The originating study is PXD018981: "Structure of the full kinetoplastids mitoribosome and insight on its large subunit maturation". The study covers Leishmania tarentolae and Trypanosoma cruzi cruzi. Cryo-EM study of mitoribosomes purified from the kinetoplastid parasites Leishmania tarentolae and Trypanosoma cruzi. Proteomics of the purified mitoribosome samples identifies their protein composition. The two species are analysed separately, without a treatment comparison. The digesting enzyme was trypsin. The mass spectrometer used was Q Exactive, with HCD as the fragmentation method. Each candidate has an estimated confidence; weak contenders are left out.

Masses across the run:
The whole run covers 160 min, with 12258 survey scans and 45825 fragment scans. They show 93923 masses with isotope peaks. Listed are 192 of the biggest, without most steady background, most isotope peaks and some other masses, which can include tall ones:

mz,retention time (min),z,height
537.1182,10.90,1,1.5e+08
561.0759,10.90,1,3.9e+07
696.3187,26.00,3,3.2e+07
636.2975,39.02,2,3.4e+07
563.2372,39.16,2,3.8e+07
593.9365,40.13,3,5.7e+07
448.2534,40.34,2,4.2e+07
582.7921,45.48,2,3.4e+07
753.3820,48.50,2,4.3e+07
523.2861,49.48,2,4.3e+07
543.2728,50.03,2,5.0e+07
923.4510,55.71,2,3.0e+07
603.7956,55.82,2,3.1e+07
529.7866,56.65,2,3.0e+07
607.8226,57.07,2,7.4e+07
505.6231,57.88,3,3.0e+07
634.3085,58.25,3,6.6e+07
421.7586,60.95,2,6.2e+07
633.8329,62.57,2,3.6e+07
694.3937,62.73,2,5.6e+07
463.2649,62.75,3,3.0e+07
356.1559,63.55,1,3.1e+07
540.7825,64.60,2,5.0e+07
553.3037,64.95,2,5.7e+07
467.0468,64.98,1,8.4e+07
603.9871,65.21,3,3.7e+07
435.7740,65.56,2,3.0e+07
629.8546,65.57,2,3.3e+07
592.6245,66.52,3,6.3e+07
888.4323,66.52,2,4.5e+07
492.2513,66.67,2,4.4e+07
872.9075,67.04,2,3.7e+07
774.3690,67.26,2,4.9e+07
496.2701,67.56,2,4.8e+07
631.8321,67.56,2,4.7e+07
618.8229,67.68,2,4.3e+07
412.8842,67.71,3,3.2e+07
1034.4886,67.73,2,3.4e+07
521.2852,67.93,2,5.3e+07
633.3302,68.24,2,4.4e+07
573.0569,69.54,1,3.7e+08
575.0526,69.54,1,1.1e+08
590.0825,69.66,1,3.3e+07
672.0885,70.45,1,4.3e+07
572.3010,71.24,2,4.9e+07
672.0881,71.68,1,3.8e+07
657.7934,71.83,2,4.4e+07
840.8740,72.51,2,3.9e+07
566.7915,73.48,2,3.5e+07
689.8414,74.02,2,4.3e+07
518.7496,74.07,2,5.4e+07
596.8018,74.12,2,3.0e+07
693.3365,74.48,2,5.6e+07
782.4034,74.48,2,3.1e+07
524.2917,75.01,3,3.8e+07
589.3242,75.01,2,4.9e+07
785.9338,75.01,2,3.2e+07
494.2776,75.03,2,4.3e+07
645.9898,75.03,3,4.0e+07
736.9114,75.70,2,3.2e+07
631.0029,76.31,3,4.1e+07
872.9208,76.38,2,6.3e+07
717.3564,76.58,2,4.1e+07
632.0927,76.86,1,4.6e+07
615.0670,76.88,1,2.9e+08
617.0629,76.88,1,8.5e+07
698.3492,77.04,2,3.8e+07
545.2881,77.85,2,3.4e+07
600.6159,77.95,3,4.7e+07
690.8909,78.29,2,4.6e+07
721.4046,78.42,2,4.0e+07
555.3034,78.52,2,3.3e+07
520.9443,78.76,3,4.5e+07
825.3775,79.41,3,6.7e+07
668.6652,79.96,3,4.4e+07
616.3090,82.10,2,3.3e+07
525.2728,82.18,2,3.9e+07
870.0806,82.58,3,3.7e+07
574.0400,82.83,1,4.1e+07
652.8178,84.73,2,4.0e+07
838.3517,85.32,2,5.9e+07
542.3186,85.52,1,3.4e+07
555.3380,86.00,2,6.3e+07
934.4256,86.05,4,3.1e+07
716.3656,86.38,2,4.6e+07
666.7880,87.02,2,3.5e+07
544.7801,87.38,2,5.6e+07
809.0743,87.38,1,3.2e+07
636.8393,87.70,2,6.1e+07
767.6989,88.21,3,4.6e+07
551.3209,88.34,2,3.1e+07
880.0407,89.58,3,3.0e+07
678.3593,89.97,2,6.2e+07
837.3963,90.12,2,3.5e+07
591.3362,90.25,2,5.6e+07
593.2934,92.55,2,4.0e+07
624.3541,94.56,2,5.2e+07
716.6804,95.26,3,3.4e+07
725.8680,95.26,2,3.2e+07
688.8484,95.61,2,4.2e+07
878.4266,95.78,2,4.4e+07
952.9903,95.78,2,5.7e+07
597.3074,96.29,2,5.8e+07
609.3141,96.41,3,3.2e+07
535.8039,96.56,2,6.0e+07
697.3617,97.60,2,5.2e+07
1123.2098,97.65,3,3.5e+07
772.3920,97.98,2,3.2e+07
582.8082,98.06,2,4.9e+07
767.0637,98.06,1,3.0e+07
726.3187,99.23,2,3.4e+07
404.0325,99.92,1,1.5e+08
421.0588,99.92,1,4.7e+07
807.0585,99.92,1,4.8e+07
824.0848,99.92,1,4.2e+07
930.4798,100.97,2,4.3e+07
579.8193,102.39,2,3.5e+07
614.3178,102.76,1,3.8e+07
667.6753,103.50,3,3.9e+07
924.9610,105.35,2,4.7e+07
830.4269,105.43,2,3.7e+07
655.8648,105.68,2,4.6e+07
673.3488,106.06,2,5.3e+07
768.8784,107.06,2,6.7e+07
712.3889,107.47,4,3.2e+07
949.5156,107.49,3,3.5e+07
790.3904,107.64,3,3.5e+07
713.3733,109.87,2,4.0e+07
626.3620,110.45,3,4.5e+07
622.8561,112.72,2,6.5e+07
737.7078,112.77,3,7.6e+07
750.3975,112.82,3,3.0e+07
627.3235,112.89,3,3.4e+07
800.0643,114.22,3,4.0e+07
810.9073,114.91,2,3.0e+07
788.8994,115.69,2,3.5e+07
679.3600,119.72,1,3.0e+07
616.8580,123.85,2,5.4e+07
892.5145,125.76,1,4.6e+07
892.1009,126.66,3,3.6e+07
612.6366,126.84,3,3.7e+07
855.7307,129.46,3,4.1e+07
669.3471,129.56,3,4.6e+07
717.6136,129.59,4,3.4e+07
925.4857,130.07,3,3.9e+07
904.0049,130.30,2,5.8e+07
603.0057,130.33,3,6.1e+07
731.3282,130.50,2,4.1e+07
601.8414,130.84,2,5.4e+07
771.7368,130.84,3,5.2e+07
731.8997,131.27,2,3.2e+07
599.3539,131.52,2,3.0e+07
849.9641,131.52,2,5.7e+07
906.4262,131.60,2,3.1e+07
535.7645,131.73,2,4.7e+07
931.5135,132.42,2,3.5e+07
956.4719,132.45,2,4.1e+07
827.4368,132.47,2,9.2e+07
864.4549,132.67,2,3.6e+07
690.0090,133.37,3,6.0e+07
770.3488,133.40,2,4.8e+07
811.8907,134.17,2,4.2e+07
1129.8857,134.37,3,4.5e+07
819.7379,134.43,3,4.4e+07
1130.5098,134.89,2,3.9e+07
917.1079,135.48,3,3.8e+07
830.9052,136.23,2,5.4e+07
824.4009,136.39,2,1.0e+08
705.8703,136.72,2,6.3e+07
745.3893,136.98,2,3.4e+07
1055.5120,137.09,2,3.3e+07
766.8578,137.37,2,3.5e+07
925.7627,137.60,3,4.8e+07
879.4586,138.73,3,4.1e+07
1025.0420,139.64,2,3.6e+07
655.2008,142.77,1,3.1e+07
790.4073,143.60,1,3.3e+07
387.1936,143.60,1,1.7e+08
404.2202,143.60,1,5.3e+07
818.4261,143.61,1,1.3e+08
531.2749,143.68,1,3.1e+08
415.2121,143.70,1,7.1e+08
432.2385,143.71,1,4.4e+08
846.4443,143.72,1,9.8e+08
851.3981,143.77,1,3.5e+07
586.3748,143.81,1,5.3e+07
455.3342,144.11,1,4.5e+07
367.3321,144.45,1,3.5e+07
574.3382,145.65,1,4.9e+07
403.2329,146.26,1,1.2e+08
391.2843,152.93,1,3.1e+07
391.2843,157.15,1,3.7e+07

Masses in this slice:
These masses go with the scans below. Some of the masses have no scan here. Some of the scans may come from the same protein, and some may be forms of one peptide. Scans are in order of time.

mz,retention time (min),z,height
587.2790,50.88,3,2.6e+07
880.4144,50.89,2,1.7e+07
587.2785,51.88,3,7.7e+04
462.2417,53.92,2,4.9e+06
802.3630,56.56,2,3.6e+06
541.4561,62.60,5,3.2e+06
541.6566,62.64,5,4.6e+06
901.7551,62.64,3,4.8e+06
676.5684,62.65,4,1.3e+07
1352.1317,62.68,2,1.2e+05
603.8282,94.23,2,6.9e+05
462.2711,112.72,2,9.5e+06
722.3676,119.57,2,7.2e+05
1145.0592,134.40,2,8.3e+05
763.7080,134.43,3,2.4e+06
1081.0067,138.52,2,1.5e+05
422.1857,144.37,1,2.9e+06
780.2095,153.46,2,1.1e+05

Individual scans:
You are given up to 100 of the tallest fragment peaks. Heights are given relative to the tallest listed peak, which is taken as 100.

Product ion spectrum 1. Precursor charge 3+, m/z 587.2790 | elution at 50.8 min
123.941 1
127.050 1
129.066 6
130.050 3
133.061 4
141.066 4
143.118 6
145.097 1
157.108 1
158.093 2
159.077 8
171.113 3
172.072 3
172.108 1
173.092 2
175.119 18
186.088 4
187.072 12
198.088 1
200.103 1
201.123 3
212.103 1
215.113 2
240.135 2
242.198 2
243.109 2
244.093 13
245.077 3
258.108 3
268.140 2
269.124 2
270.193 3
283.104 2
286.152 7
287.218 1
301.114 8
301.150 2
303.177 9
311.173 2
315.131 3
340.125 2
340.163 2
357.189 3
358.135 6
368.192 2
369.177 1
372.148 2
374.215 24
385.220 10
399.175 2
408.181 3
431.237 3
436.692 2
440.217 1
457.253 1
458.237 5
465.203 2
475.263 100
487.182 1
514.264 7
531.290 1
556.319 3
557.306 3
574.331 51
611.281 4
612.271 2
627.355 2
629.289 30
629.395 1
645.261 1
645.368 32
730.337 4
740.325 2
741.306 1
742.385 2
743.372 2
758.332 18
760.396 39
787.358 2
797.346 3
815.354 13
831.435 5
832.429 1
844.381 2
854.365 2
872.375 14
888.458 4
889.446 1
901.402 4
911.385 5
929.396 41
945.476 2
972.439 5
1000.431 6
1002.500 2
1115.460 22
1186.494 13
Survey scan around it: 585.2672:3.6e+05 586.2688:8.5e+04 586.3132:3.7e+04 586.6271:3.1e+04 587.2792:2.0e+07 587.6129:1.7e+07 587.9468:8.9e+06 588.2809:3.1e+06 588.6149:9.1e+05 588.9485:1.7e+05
Rank 1: RIDEDEGGGADAVTAQR
Assignment confidence: very high
Other possibilities: -
Source protein: DUF4460 domain-containing protein (LtaPh_2619800, A0A640KJ79)
Explained peaks: [(129.066, "int. GA"), (143.118, "int. AV-CO"), (145.097, "int. TA-CO"), (157.108, "y1-H2O"), (158.093, "y1-NH3"), (159.077, "int. EG-CO"), (171.113, "int. AV"), (172.072, "int. GGG"), (172.108, "int. AQ-CO"), (173.092, "int. TA"), (175.119, "y1"), (186.088, "int. GGA"), (187.072, "int. EG"), (200.103, "int. AQ"), (201.123, "int. VT"), (242.198, "a2"), (243.109, "int. GGGA"), (244.093, "int. EGG"), (245.077, "int. DE"), (258.108, "int. ADA"), (270.193, "b2"), (286.152, "y2-NH3"), (301.114, "int. EGGG"), (301.150, "int. TAQ"), (303.177, "y2"), (315.131, "int. GADA"), (357.189, "y3-NH3"), (368.192, "b3-NH3"), (374.215, "y3"), (385.220, "b3"), (399.175, "b7-H2O++"), (408.181, "b7++"), (436.692, "b8++"), (457.253, "y4-H2O"), (458.237, "y4-NH3"), (465.203, "b9++"), (475.263, "y4"), (514.264, "b4"), (556.319, "y5-H2O"), (557.306, "y5-NH3"), (574.331, "y5"), (611.281, "b5-H2O"), (627.355, "y6-H2O"), (629.289, "b5"), (645.368, "y6"), (730.337, "a6"), (740.325, "b6-H2O"), (741.306, "b6-NH3"), (742.385, "y7-H2O"), (743.372, "y7-NH3"), (758.332, "b6"), (760.396, "y7"), (787.358, "a7"), (797.346, "b7-H2O"), (815.354, "b7"), (831.435, "y8"), (844.381, "a8"), (854.365, "b8-H2O"), (872.375, "b8"), (888.458, "y9"), (901.402, "a9"), (911.385, "b9-H2O"), (929.396, "b9"), (945.476, "y10"), (972.439, "a10"), (1000.431, "b10"), (1002.500, "y11"), (1115.460, "b11"), (1186.494, "b12")]

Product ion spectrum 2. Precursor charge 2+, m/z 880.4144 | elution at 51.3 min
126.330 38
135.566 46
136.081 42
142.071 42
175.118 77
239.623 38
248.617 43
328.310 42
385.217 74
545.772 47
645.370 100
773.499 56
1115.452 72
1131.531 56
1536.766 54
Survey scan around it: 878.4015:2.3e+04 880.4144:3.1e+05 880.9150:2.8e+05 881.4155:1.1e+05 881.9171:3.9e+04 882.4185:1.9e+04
The same neutral mass as scan 1, at another charge and at about the same time. The peaks in common include that scan's b3, b11, y1 and y6.
Rank 1: RIDEDEGGGADAVTAQR
Assignment confidence: high
Other possibilities: -
Source protein: DUF4460 domain-containing protein (LtaPh_2619800, A0A640KJ79)
Explained peaks: [(175.118, "y1"), (385.217, "b3"), (645.370, "y6"), (1115.452, "b11"), (1131.531, "y12")]

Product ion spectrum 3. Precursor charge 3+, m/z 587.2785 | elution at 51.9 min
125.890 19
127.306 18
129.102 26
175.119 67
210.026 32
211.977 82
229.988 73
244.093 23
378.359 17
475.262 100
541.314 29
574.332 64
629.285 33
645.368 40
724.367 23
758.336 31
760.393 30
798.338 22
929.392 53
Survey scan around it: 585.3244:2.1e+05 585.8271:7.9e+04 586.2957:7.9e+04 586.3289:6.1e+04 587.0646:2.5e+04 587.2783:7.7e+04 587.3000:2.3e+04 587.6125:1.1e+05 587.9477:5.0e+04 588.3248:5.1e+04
Same precursor as scan 1. Recurring here: that scan's b5, b6, b9, y1, y4, y5, y6 and y7.
Rank 1: RIDEDEGGGADAVTAQR
Assignment confidence: very high
Other possibilities: -
Source protein: DUF4460 domain-containing protein (LtaPh_2619800, A0A640KJ79)
Explained peaks: [(175.119, "y1"), (244.093, "int. EGG"), (475.262, "y4"), (574.332, "y5"), (629.285, "b5"), (645.368, "y6"), (758.336, "b6"), (760.393, "y7"), (929.392, "b9")]

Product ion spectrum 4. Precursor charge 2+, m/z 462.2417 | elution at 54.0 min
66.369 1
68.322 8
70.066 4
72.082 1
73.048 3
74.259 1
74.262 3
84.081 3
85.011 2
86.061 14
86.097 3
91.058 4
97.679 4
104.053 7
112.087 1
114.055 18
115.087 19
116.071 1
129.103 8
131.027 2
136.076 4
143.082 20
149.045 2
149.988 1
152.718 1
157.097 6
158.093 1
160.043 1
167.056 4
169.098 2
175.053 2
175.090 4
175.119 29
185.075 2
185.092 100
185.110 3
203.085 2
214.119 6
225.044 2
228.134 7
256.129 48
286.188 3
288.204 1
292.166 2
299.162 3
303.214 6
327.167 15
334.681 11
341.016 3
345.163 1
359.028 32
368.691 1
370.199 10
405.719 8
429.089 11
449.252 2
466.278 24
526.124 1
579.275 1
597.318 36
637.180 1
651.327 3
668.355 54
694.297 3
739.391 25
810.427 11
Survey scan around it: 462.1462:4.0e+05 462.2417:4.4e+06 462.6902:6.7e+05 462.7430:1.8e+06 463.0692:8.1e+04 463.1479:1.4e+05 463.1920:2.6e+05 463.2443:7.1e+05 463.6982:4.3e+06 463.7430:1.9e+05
Rank 1: (ac)-AAAAMYKR
Assignment confidence: very high
Other possibilities: -
Source protein: DUF4460 domain-containing protein (LtaPh_2619800, A0A640KJ79)
Explained peaks: [(84.081, "imm. K-NH3"), (86.061, "a1"), (104.053, "imm. M"), (112.087, "imm. R-NH3"), (114.055, "b1"), (115.087, "int. AA-CO"), (136.076, "imm. Y"), (143.082, "int. AA"), (157.097, "a2"), (158.093, "y1-NH3"), (175.090, "int. AM-CO"), (175.119, "y1"), (185.092, "b2"), (203.085, "int. AM"), (214.119, "int. AAA"), (228.134, "a3"), (256.129, "b3"), (286.188, "y2-NH3"), (292.166, "int. YK"), (299.162, "y4++"), (303.214, "y2"), (327.167, "b4"), (334.681, "y5++"), (370.199, "y6++"), (405.719, "y7++"), (449.252, "y3-NH3"), (466.278, "y3"), (597.318, "y4"), (651.327, "y5-NH3"), (668.355, "y5"), (739.391, "y6"), (810.427, "y7")]

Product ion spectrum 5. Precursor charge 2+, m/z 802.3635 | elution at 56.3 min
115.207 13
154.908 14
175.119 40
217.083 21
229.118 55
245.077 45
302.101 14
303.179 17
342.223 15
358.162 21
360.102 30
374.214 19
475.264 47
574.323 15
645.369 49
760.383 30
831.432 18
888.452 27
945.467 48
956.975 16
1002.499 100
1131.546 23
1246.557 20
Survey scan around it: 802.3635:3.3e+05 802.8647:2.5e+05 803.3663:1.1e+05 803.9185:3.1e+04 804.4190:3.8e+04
Relative to scan 3, this peptide measures about 156.10 Da lighter. Shared peaks include that scan's y1, y4, y5, y6 and y7.
Rank 1: IDEDEGGGADAVTAQR
Assignment confidence: very high
Other possibilities: -
Source protein: DUF4460 domain-containing protein (LtaPh_2619800, A0A640KJ79)
Explained peaks: [(175.119, "y1"), (217.083, "int. DE-CO"), (229.118, "b2"), (245.077, "int. DE"), (302.101, "int. DEG"), (303.179, "y2"), (358.162, "b3"), (360.102, "int. DED"), (374.214, "y3"), (475.264, "y4"), (574.323, "y5"), (645.369, "y6"), (760.383, "y7"), (831.432, "y8"), (888.452, "y9"), (945.467, "y10"), (1002.499, "y11"), (1131.546, "y12"), (1246.557, "y13")]

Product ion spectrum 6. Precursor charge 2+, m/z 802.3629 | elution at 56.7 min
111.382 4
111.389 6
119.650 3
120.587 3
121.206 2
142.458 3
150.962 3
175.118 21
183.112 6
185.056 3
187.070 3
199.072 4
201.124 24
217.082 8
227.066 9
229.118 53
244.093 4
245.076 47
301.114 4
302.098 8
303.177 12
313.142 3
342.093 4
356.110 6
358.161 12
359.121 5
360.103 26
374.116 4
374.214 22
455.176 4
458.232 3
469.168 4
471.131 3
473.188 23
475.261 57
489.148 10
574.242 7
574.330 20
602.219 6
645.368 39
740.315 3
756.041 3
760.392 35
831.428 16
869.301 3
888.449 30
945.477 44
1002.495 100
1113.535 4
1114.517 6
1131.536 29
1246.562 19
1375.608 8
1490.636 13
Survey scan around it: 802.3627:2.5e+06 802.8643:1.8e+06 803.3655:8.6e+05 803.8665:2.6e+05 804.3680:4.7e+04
Same precursor as scan 5 and at about the same time. Recurring here: that scan's y6, y7, y8, y9, y10, y11, y12 and y13.
Rank 1: IDEDEGGGADAVTAQR
Assignment confidence: very high
Other possibilities: -
Source protein: DUF4460 domain-containing protein (LtaPh_2619800, A0A640KJ79)
Explained peaks: [(175.118, "y1"), (187.070, "int. EG"), (201.124, "a2"), (217.082, "int. DE-CO"), (227.066, "int. DE-H2O"), (229.118, "b2"), (244.093, "int. EGG"), (245.076, "int. DE"), (301.114, "int. EGGG"), (302.098, "int. DEG"), (303.177, "y2"), (342.093, "int. DED-H2O"), (356.110, "int. EDE-H2O"), (358.161, "b3"), (359.121, "int. DEGG"), (360.103, "int. DED"), (374.116, "int. EDE"), (374.214, "y3"), (455.176, "b4-H2O"), (458.232, "y4-NH3"), (473.188, "b4"), (475.261, "y4"), (489.148, "int. DEDE"), (574.330, "y5"), (645.368, "y6"), (760.392, "y7"), (831.428, "y8"), (888.449, "y9"), (945.477, "y10"), (1002.495, "y11"), (1113.535, "y12-H2O"), (1114.517, "y12-NH3"), (1131.536, "y12"), (1246.562, "y13"), (1375.608, "y14"), (1490.636, "y15")]

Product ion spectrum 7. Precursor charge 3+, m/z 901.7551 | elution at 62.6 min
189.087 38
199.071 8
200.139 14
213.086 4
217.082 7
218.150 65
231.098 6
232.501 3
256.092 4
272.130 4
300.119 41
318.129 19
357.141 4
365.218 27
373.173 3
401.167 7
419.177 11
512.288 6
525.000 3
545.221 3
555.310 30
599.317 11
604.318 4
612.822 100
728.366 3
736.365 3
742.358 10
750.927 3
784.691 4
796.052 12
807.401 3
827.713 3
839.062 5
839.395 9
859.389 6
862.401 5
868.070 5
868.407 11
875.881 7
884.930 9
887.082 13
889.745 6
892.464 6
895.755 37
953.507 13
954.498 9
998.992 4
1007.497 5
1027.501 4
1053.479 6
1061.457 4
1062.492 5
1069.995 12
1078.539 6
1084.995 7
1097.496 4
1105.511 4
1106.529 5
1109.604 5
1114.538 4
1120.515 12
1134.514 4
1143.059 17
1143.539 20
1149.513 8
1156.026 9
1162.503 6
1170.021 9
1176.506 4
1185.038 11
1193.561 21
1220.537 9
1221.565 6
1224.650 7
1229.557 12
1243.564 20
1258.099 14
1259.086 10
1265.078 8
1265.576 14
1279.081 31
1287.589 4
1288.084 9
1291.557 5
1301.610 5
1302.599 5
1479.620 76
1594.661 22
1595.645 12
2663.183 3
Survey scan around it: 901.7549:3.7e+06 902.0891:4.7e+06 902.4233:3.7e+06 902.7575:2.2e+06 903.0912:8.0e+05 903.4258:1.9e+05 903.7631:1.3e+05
Rank 1: TSETGSSGVERESGDDRPKESFFAK
Assignment confidence: very high
Other possibilities: -
Source protein: DUF4460 domain-containing protein (LtaPh_2619800, A0A640KJ79)
Explained peaks: [(189.087, "b2"), (199.071, "int. SE-H2O"), (200.139, "y2-H2O"), (213.086, "int. ET-H2O"), (217.082, "int. SE"), (218.150, "y2"), (231.098, "int. ET"), (300.119, "b3-H2O"), (318.129, "b3"), (365.218, "y3"), (373.173, "int. SGVE"), (401.167, "b4-H2O"), (419.177, "b4"), (512.288, "y4"), (545.221, "b6-H2O"), (555.310, "y9++"), (599.317, "y5"), (604.318, "y10-NH3++"), (612.822, "y10++"), (728.366, "y6"), (736.365, "int. PKESFF"), (742.358, "y13++"), (796.052, "y22+++"), (839.062, "y23+++"), (839.395, "y23+++ 13C"), (868.070, "y24+++"), (868.407, "y24+++ 13C"), (875.881, "b17++"), (884.930, "y15++"), (895.755, "prec-H2O+++"), (953.507, "y8"), (998.992, "y17++"), (1027.501, "y18++"), (1062.492, "y19-NH3++"), (1105.511, "y20-H2O++"), (1109.604, "y9"), (1114.538, "y20++"), (1134.514, "y21-NH3++"), (1143.059, "y21++"), (1170.021, "b22++"), (1185.038, "y22-NH3++"), (1193.561, "y22++"), (1220.537, "b12"), (1224.650, "y10"), (1243.564, "b23++"), (1258.099, "y23++"), (1279.081, "b24++"), (1301.610, "y24++"), (1479.620, "b15"), (1594.661, "b16")]

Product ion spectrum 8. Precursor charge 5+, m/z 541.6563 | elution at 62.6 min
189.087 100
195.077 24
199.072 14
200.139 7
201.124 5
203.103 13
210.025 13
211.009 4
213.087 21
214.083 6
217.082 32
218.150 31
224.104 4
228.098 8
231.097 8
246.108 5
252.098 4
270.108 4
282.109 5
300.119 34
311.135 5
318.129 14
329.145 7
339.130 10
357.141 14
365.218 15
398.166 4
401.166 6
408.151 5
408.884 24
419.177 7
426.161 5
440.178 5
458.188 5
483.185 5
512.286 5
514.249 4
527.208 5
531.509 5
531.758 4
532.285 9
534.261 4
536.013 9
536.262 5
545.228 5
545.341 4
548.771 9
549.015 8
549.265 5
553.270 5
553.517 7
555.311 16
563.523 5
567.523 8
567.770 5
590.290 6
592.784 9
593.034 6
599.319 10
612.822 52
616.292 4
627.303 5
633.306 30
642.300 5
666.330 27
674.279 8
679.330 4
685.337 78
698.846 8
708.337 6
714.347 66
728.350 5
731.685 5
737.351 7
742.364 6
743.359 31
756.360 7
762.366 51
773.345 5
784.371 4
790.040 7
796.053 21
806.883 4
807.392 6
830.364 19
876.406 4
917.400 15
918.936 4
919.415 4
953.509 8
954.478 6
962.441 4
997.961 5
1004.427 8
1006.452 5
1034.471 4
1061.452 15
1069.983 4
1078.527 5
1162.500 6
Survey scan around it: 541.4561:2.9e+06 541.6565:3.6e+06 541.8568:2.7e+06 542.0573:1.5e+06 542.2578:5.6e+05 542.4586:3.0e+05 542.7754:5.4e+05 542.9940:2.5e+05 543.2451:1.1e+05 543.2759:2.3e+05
Rank 1: TSETGSSGVERESGDDRPKESFFAK isolated at M+1
Assignment confidence: very high
Other possibilities: -
Source protein: DUF4460 domain-containing protein (LtaPh_2619800, A0A640KJ79)
Explained peaks: [(189.087, "b2"), (199.072, "int. SE-H2O"), (200.139, "y2-H2O"), (201.124, "y2-NH3"), (203.103, "int. ET-CO"), (213.087, "int. ET-H2O"), (217.082, "int. SE"), (218.150, "y2"), (228.098, "int. TGS-H2O"), (231.097, "int. ET"), (246.108, "int. TGS"), (300.119, "b3-H2O"), (318.129, "b3"), (365.218, "y3"), (401.166, "b4-H2O"), (408.884, "y10+++"), (419.177, "b4"), (458.188, "b5-H2O"), (512.286, "y4"), (555.311, "y9++"), (590.290, "y15+++"), (599.319, "y5"), (612.822, "y10++"), (633.306, "y16+++"), (666.330, "y17+++"), (685.337, "y18+++"), (698.846, "y12++"), (714.347, "y19+++"), (742.364, "y13++"), (743.359, "y20+++"), (762.366, "y21+++"), (796.053, "y22+++"), (806.883, "y14++"), (807.392, "y14++ 13C"), (953.509, "y8")]

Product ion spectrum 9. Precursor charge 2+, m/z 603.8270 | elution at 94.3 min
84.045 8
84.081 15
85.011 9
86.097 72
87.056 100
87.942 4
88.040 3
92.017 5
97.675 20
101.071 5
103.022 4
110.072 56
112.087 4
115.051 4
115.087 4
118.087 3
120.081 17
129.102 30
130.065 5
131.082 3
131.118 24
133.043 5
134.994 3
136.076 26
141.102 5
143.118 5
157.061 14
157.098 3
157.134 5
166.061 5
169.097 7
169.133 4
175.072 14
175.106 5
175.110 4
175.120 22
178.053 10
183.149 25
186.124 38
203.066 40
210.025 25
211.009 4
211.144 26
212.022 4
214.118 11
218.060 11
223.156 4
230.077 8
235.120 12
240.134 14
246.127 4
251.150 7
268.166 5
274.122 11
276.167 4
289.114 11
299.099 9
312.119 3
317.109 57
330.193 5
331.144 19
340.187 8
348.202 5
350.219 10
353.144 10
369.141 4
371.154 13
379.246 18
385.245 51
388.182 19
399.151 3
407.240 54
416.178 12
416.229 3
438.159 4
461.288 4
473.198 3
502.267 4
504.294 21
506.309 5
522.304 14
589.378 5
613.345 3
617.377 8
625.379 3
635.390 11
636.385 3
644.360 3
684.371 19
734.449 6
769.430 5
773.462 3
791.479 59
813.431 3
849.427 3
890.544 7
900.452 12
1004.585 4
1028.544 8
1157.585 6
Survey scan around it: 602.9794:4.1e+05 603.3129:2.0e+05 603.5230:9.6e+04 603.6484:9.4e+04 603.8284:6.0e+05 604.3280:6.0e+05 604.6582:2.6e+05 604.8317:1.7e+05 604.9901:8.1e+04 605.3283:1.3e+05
Rank 1: SDNVGVIHPIGV
Assignment confidence: very high
Other possibilities: -
Source protein: Small nuclear ribonucleoprotein E (LtaPh_3013200, A0A640KLY5)
Explained peaks: [(86.097, "imm. L/I"), (87.056, "imm. N"), (88.040, "imm. D"), (110.072, "imm. H"), (118.087, "y1"), (157.098, "y2-H2O"), (175.072, "a2"), (175.106, "y2"), (203.066, "b2"), (268.166, "int. PIG"), (289.114, "a3"), (299.099, "b3-H2O"), (317.109, "b3"), (348.202, "int. IHP"), (350.219, "int. VIH"), (385.245, "y4"), (388.182, "a4"), (399.151, "b4-NH3"), (407.240, "int. GVIH"), (416.178, "b4"), (461.288, "int. IHPI"), (473.198, "b5"), (522.304, "y5"), (635.390, "y6"), (734.449, "y7"), (791.479, "y8"), (890.544, "y9"), (1004.585, "y10")]

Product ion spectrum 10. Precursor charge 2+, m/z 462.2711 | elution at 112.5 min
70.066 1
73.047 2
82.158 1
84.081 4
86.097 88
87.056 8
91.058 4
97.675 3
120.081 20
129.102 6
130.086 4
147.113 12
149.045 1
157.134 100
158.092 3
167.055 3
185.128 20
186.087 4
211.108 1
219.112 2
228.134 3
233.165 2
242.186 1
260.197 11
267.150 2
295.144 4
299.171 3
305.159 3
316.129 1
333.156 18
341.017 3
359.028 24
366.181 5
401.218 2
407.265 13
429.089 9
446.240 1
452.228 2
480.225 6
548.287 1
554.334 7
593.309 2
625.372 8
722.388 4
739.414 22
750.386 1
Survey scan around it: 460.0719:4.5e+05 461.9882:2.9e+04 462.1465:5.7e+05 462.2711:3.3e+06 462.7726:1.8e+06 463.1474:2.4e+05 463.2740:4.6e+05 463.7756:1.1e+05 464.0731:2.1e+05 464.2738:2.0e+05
Rank 1: ALNAFFLK
Assignment confidence: very high
Other possibilities: -
Source protein: DUF4460 domain-containing protein (LtaPh_2619800, A0A640KJ79)
Explained peaks: [(84.081, "imm. K-NH3"), (86.097, "imm. L/I"), (87.056, "imm. N"), (120.081, "imm. F"), (129.102, "y1-H2O"), (130.086, "y1-NH3"), (147.113, "y1"), (157.134, "a2"), (158.092, "int. NA-CO"), (185.128, "b2"), (186.087, "int. NA"), (219.112, "int. AF"), (228.134, "int. LN"), (242.186, "y2-H2O"), (260.197, "y2"), (267.150, "int. FF-CO"), (295.144, "int. FF"), (299.171, "b3"), (333.156, "int. NAF"), (366.181, "int. AFF"), (407.265, "y3"), (446.240, "int. LNAF"), (480.225, "int. NAFF"), (554.334, "y4"), (625.372, "y5"), (722.388, "y6-NH3"), (739.414, "y6")]

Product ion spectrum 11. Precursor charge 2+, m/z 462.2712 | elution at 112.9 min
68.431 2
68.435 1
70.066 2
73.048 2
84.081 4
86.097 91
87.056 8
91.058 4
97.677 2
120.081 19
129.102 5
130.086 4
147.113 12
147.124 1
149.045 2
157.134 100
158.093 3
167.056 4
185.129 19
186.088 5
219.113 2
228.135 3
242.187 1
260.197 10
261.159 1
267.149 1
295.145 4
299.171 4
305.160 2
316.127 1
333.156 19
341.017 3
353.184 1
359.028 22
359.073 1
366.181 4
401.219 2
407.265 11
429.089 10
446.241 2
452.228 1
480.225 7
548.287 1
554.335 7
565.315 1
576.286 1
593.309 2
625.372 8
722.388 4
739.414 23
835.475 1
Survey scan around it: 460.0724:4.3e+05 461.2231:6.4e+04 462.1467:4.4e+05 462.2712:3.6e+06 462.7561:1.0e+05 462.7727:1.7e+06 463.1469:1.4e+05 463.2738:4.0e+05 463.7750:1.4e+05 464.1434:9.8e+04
The same precursor as scan 10 and at about the same time. The peaks in common include scan 10's b2, b3, y1, y2, y3, y4, y5 and y6.
Rank 1: ALNAFFLK
Assignment confidence: very high
Other possibilities: -
Source protein: DUF4460 domain-containing protein (LtaPh_2619800, A0A640KJ79)
Explained peaks: [(84.081, "imm. K-NH3"), (86.097, "imm. L/I"), (87.056, "imm. N"), (120.081, "imm. F"), (129.102, "y1-H2O"), (130.086, "y1-NH3"), (147.113, "y1"), (157.134, "a2"), (158.093, "int. NA-CO"), (185.129, "b2"), (186.088, "int. NA"), (219.113, "int. AF"), (228.135, "int. LN"), (242.187, "y2-H2O"), (260.197, "y2"), (261.159, "int. FL"), (267.149, "int. FF-CO"), (295.145, "int. FF"), (299.171, "b3"), (333.156, "int. NAF"), (353.184, "b4-NH3"), (366.181, "int. AFF"), (407.265, "y3"), (446.241, "int. LNAF"), (480.225, "int. NAFF"), (554.335, "y4"), (625.372, "y5"), (722.388, "y6-NH3"), (739.414, "y6"), (835.475, "y7-NH3")]

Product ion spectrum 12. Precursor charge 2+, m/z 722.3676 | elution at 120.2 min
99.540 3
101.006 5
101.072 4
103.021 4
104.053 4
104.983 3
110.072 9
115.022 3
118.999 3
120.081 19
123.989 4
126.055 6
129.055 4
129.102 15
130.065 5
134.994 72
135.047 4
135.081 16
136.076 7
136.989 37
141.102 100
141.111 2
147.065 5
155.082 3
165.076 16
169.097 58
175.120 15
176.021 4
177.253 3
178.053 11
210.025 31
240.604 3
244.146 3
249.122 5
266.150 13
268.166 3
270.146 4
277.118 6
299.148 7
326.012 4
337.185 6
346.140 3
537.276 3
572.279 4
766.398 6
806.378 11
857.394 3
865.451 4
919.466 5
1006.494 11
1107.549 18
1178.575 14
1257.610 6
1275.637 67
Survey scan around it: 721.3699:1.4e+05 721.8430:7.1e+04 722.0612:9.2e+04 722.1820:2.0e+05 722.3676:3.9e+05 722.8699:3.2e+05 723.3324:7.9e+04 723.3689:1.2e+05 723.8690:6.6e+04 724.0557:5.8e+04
Rank 1: APPATSISFSFYR
Assignment confidence: very high
Other possibilities: -
Source protein: DUF4460 domain-containing protein (LtaPh_2619800, A0A640KJ79)
Explained peaks: [(120.081, "imm. F"), (136.076, "imm. Y"), (141.102, "a2"), (169.097, "b2"), (175.120, "y1"), (266.150, "b3"), (270.146, "int. PAT"), (337.185, "b4"), (572.279, "y4"), (806.378, "y6"), (919.466, "y7"), (1006.494, "y8"), (1107.549, "y9"), (1178.575, "y10"), (1257.610, "y11-H2O"), (1275.637, "y11")]

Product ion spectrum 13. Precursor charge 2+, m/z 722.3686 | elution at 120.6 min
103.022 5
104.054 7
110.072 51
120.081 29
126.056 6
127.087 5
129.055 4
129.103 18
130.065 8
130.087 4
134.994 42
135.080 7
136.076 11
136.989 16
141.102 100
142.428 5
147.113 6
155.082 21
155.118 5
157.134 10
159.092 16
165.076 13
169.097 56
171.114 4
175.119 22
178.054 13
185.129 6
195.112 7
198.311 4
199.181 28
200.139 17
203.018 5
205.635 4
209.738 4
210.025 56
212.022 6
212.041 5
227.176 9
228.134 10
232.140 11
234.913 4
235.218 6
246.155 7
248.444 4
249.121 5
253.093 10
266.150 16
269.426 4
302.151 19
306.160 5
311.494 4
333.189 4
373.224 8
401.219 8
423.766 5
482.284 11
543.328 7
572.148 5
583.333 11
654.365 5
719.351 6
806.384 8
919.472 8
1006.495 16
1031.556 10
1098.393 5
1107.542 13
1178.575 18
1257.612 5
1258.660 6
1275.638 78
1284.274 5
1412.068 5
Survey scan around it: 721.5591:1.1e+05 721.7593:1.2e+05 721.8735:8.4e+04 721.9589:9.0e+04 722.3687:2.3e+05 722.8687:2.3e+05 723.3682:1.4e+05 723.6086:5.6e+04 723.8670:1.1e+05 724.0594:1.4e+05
The same precursor as scan 12 and at about the same time. Shared peaks include that scan's b3, y1, y6, y7, y8, y9, y10 and y11.
Rank 1: APPATSISFSFYR
Assignment confidence: very high
Other possibilities: -
Source protein: DUF4460 domain-containing protein (LtaPh_2619800, A0A640KJ79)
Explained peaks: [(120.081, "imm. F"), (136.076, "imm. Y"), (141.102, "a2"), (169.097, "b2"), (175.119, "y1"), (266.150, "b3"), (719.351, "y5"), (806.384, "y6"), (919.472, "y7"), (1006.495, "y8"), (1107.542, "y9"), (1178.575, "y10"), (1257.612, "y11-H2O"), (1275.638, "y11")]

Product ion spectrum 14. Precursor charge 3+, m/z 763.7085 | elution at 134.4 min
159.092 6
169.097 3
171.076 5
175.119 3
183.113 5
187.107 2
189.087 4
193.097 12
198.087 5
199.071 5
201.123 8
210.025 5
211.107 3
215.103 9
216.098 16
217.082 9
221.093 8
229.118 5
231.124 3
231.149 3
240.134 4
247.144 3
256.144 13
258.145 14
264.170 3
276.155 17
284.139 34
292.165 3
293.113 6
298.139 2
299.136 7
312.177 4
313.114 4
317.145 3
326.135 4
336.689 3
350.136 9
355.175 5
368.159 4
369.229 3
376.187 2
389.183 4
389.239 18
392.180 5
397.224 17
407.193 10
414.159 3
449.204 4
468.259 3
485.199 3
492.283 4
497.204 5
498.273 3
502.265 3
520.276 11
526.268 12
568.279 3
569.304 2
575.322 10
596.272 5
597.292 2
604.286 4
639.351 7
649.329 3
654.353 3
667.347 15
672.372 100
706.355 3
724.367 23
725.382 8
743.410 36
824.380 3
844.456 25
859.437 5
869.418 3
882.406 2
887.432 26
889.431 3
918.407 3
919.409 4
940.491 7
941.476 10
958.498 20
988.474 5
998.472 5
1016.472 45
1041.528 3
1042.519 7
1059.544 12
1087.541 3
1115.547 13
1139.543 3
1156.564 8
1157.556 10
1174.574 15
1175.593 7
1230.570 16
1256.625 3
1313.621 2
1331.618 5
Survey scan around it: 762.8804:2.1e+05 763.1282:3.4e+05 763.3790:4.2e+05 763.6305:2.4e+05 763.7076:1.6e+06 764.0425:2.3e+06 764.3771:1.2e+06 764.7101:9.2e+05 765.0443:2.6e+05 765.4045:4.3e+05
Rank 1: KYDLFGYEVDTNTAPWIEK
Assignment confidence: very high
Other possibilities: -
Source protein: a variant or close relative of Uncharacterized protein (ECC02_006179, A0A7J6Y3S5, Trypanosoma cruzi)
Explained peaks: [(159.092, "imm. W"), (169.097, "int. AP"), (187.107, "int. VD-CO"), (189.087, "int. DT-CO"), (193.097, "int. GY-CO"), (198.087, "int. TN-H2O"), (199.071, "int. DT-H2O"), (201.123, "int. DL-CO"), (215.103, "int. VD"), (216.098, "int. TN"), (217.082, "int. DT"), (221.093, "int. GY"), (229.118, "int. DL"), (256.144, "int. PW-CO"), (258.145, "y2-H2O"), (264.170, "a2"), (276.155, "y2"), (284.139, "int. PW"), (292.165, "b2"), (293.113, "int. YE"), (299.136, "int. TNT-H2O"), (317.145, "int. TNT"), (336.689, "y5++"), (350.136, "int. GYE"), (355.175, "int. APW"), (368.159, "int. FGY"), (376.187, "int. DLF"), (389.183, "b3-H2O"), (389.239, "y3"), (392.180, "int. YDL"), (397.224, "int. PWI"), (407.193, "b3"), (449.204, "int. GYEV"), (468.259, "int. APWI"), (492.283, "a4"), (497.204, "int. FGYE"), (502.265, "b4-H2O"), (520.276, "b4"), (526.268, "int. PWIE"), (575.322, "y4"), (639.351, "a5"), (649.329, "b5-H2O"), (667.347, "b5"), (672.372, "y5"), (706.355, "b6-H2O"), (724.367, "b6"), (743.410, "y6"), (844.456, "y7"), (859.437, "a7"), (869.418, "b7-H2O"), (887.432, "b7"), (940.491, "y8-H2O"), (941.476, "y8-NH3"), (958.498, "y8"), (988.474, "a8"), (1016.472, "b8"), (1041.528, "y9-H2O"), (1042.519, "y9-NH3"), (1059.544, "y9"), (1087.541, "a9"), (1115.547, "b9"), (1156.564, "y10-H2O"), (1157.556, "y10-NH3"), (1174.574, "y10"), (1230.570, "b10"), (1256.625, "y11-NH3"), (1331.618, "b11")]

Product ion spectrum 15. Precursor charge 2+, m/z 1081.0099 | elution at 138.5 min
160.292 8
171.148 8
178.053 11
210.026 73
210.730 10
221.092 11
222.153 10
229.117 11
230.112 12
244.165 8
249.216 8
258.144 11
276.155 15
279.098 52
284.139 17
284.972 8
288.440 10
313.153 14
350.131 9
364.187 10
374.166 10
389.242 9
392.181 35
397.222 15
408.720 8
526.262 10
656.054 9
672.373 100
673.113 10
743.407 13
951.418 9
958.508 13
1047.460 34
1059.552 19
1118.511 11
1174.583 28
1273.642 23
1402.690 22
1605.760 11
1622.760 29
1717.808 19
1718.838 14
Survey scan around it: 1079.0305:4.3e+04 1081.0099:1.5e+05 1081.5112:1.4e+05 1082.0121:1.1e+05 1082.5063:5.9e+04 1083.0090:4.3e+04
Compared with scan 14, this peptide measures about 128.10 Da lighter. The peaks in common include that scan's y2, y3, y5, y6, y8, y9 and y10. Shifted by that mass: scan 14's b3 to 279.098 (b2 here), b4 to 392.181 (b3 here).
Rank 1: YDLFGYEVDTNTAPWIEK
Assignment confidence: very high
Other possibilities: -
Source protein: a variant or close relative of Uncharacterized protein (ECC02_006179, A0A7J6Y3S5, Trypanosoma cruzi)
Explained peaks: [(221.092, "int. GY"), (229.117, "int. DL"), (258.144, "y2-H2O"), (276.155, "y2"), (279.098, "b2"), (284.139, "int. PW"), (364.187, "a3"), (374.166, "b3-H2O"), (389.242, "y3"), (392.181, "b3"), (397.222, "int. PWI"), (672.373, "y5"), (743.407, "y6"), (958.508, "y8"), (1059.552, "y9"), (1174.583, "y10"), (1273.642, "y11"), (1402.690, "y12"), (1605.760, "y14-NH3"), (1622.760, "y14")]

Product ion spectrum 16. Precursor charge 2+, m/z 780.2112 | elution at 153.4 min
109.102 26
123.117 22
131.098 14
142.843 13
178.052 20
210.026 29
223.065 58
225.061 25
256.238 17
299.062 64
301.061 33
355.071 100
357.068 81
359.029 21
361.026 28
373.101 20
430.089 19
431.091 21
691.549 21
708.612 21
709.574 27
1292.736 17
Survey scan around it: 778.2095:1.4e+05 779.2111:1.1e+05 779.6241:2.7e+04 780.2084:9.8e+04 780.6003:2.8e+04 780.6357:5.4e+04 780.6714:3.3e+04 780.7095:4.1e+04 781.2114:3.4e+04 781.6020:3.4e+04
Rank 1: unidentified

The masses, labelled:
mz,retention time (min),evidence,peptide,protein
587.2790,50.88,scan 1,RIDEDEGGGADAVTAQR,DUF4460 domain-containing protein (A0A640KJ79)
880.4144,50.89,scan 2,RIDEDEGGGADAVTAQR,DUF4460 domain-containing protein (A0A640KJ79)
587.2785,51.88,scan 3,RIDEDEGGGADAVTAQR,DUF4460 domain-containing protein (A0A640KJ79)
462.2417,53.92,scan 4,(ac)-AAAAMYKR,DUF4460 domain-containing protein (A0A640KJ79)
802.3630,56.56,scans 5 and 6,IDEDEGGGADAVTAQR,DUF4460 domain-containing protein (A0A640KJ79)
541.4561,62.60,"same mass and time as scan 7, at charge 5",TSETGSSGVERESGDDRPKESFFAK,DUF4460 domain-containing protein (A0A640KJ79)
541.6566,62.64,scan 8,TSETGSSGVERESGDDRPKESFFAK isolated at M+1,DUF4460 domain-containing protein (A0A640KJ79)
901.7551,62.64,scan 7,TSETGSSGVERESGDDRPKESFFAK,DUF4460 domain-containing protein (A0A640KJ79)
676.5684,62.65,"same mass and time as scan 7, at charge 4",TSETGSSGVERESGDDRPKESFFAK,DUF4460 domain-containing protein (A0A640KJ79)
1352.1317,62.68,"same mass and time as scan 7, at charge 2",TSETGSSGVERESGDDRPKESFFAK,DUF4460 domain-containing protein (A0A640KJ79)
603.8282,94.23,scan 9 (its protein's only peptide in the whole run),SDNVGVIHPIGV,Small nuclear ribonucleoprotein E (A0A640KLY5) (rests on one peptide)
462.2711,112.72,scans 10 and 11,ALNAFFLK,DUF4460 domain-containing protein (A0A640KJ79)
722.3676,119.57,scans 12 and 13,APPATSISFSFYR,DUF4460 domain-containing protein (A0A640KJ79)
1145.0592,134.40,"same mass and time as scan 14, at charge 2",KYDLFGYEVDTNTAPWIEK,a variant or close relative of Uncharacterized protein (A0A7J6Y3S5)
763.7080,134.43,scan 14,KYDLFGYEVDTNTAPWIEK,a variant or close relative of Uncharacterized protein (A0A7J6Y3S5)
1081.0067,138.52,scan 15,YDLFGYEVDTNTAPWIEK,a variant or close relative of Uncharacterized protein (A0A7J6Y3S5)
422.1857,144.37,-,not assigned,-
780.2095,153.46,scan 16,not assigned,-

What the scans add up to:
- Scans 1, 2, 3, 4, 5, 6, 7, 8, 10, 11, 12 and 13: 6 peptides of DUF4460 domain-containing protein (LtaPh_2619800, A0A640KJ79). These scans cover residues 2-17, 57-86 and 90-114 of its 739 residues.
- Scans 14 and 15: 2 peptides of Uncharacterized protein (ECC02_006179, A0A7J6Y3S5, Trypanosoma cruzi) or of its close relatives.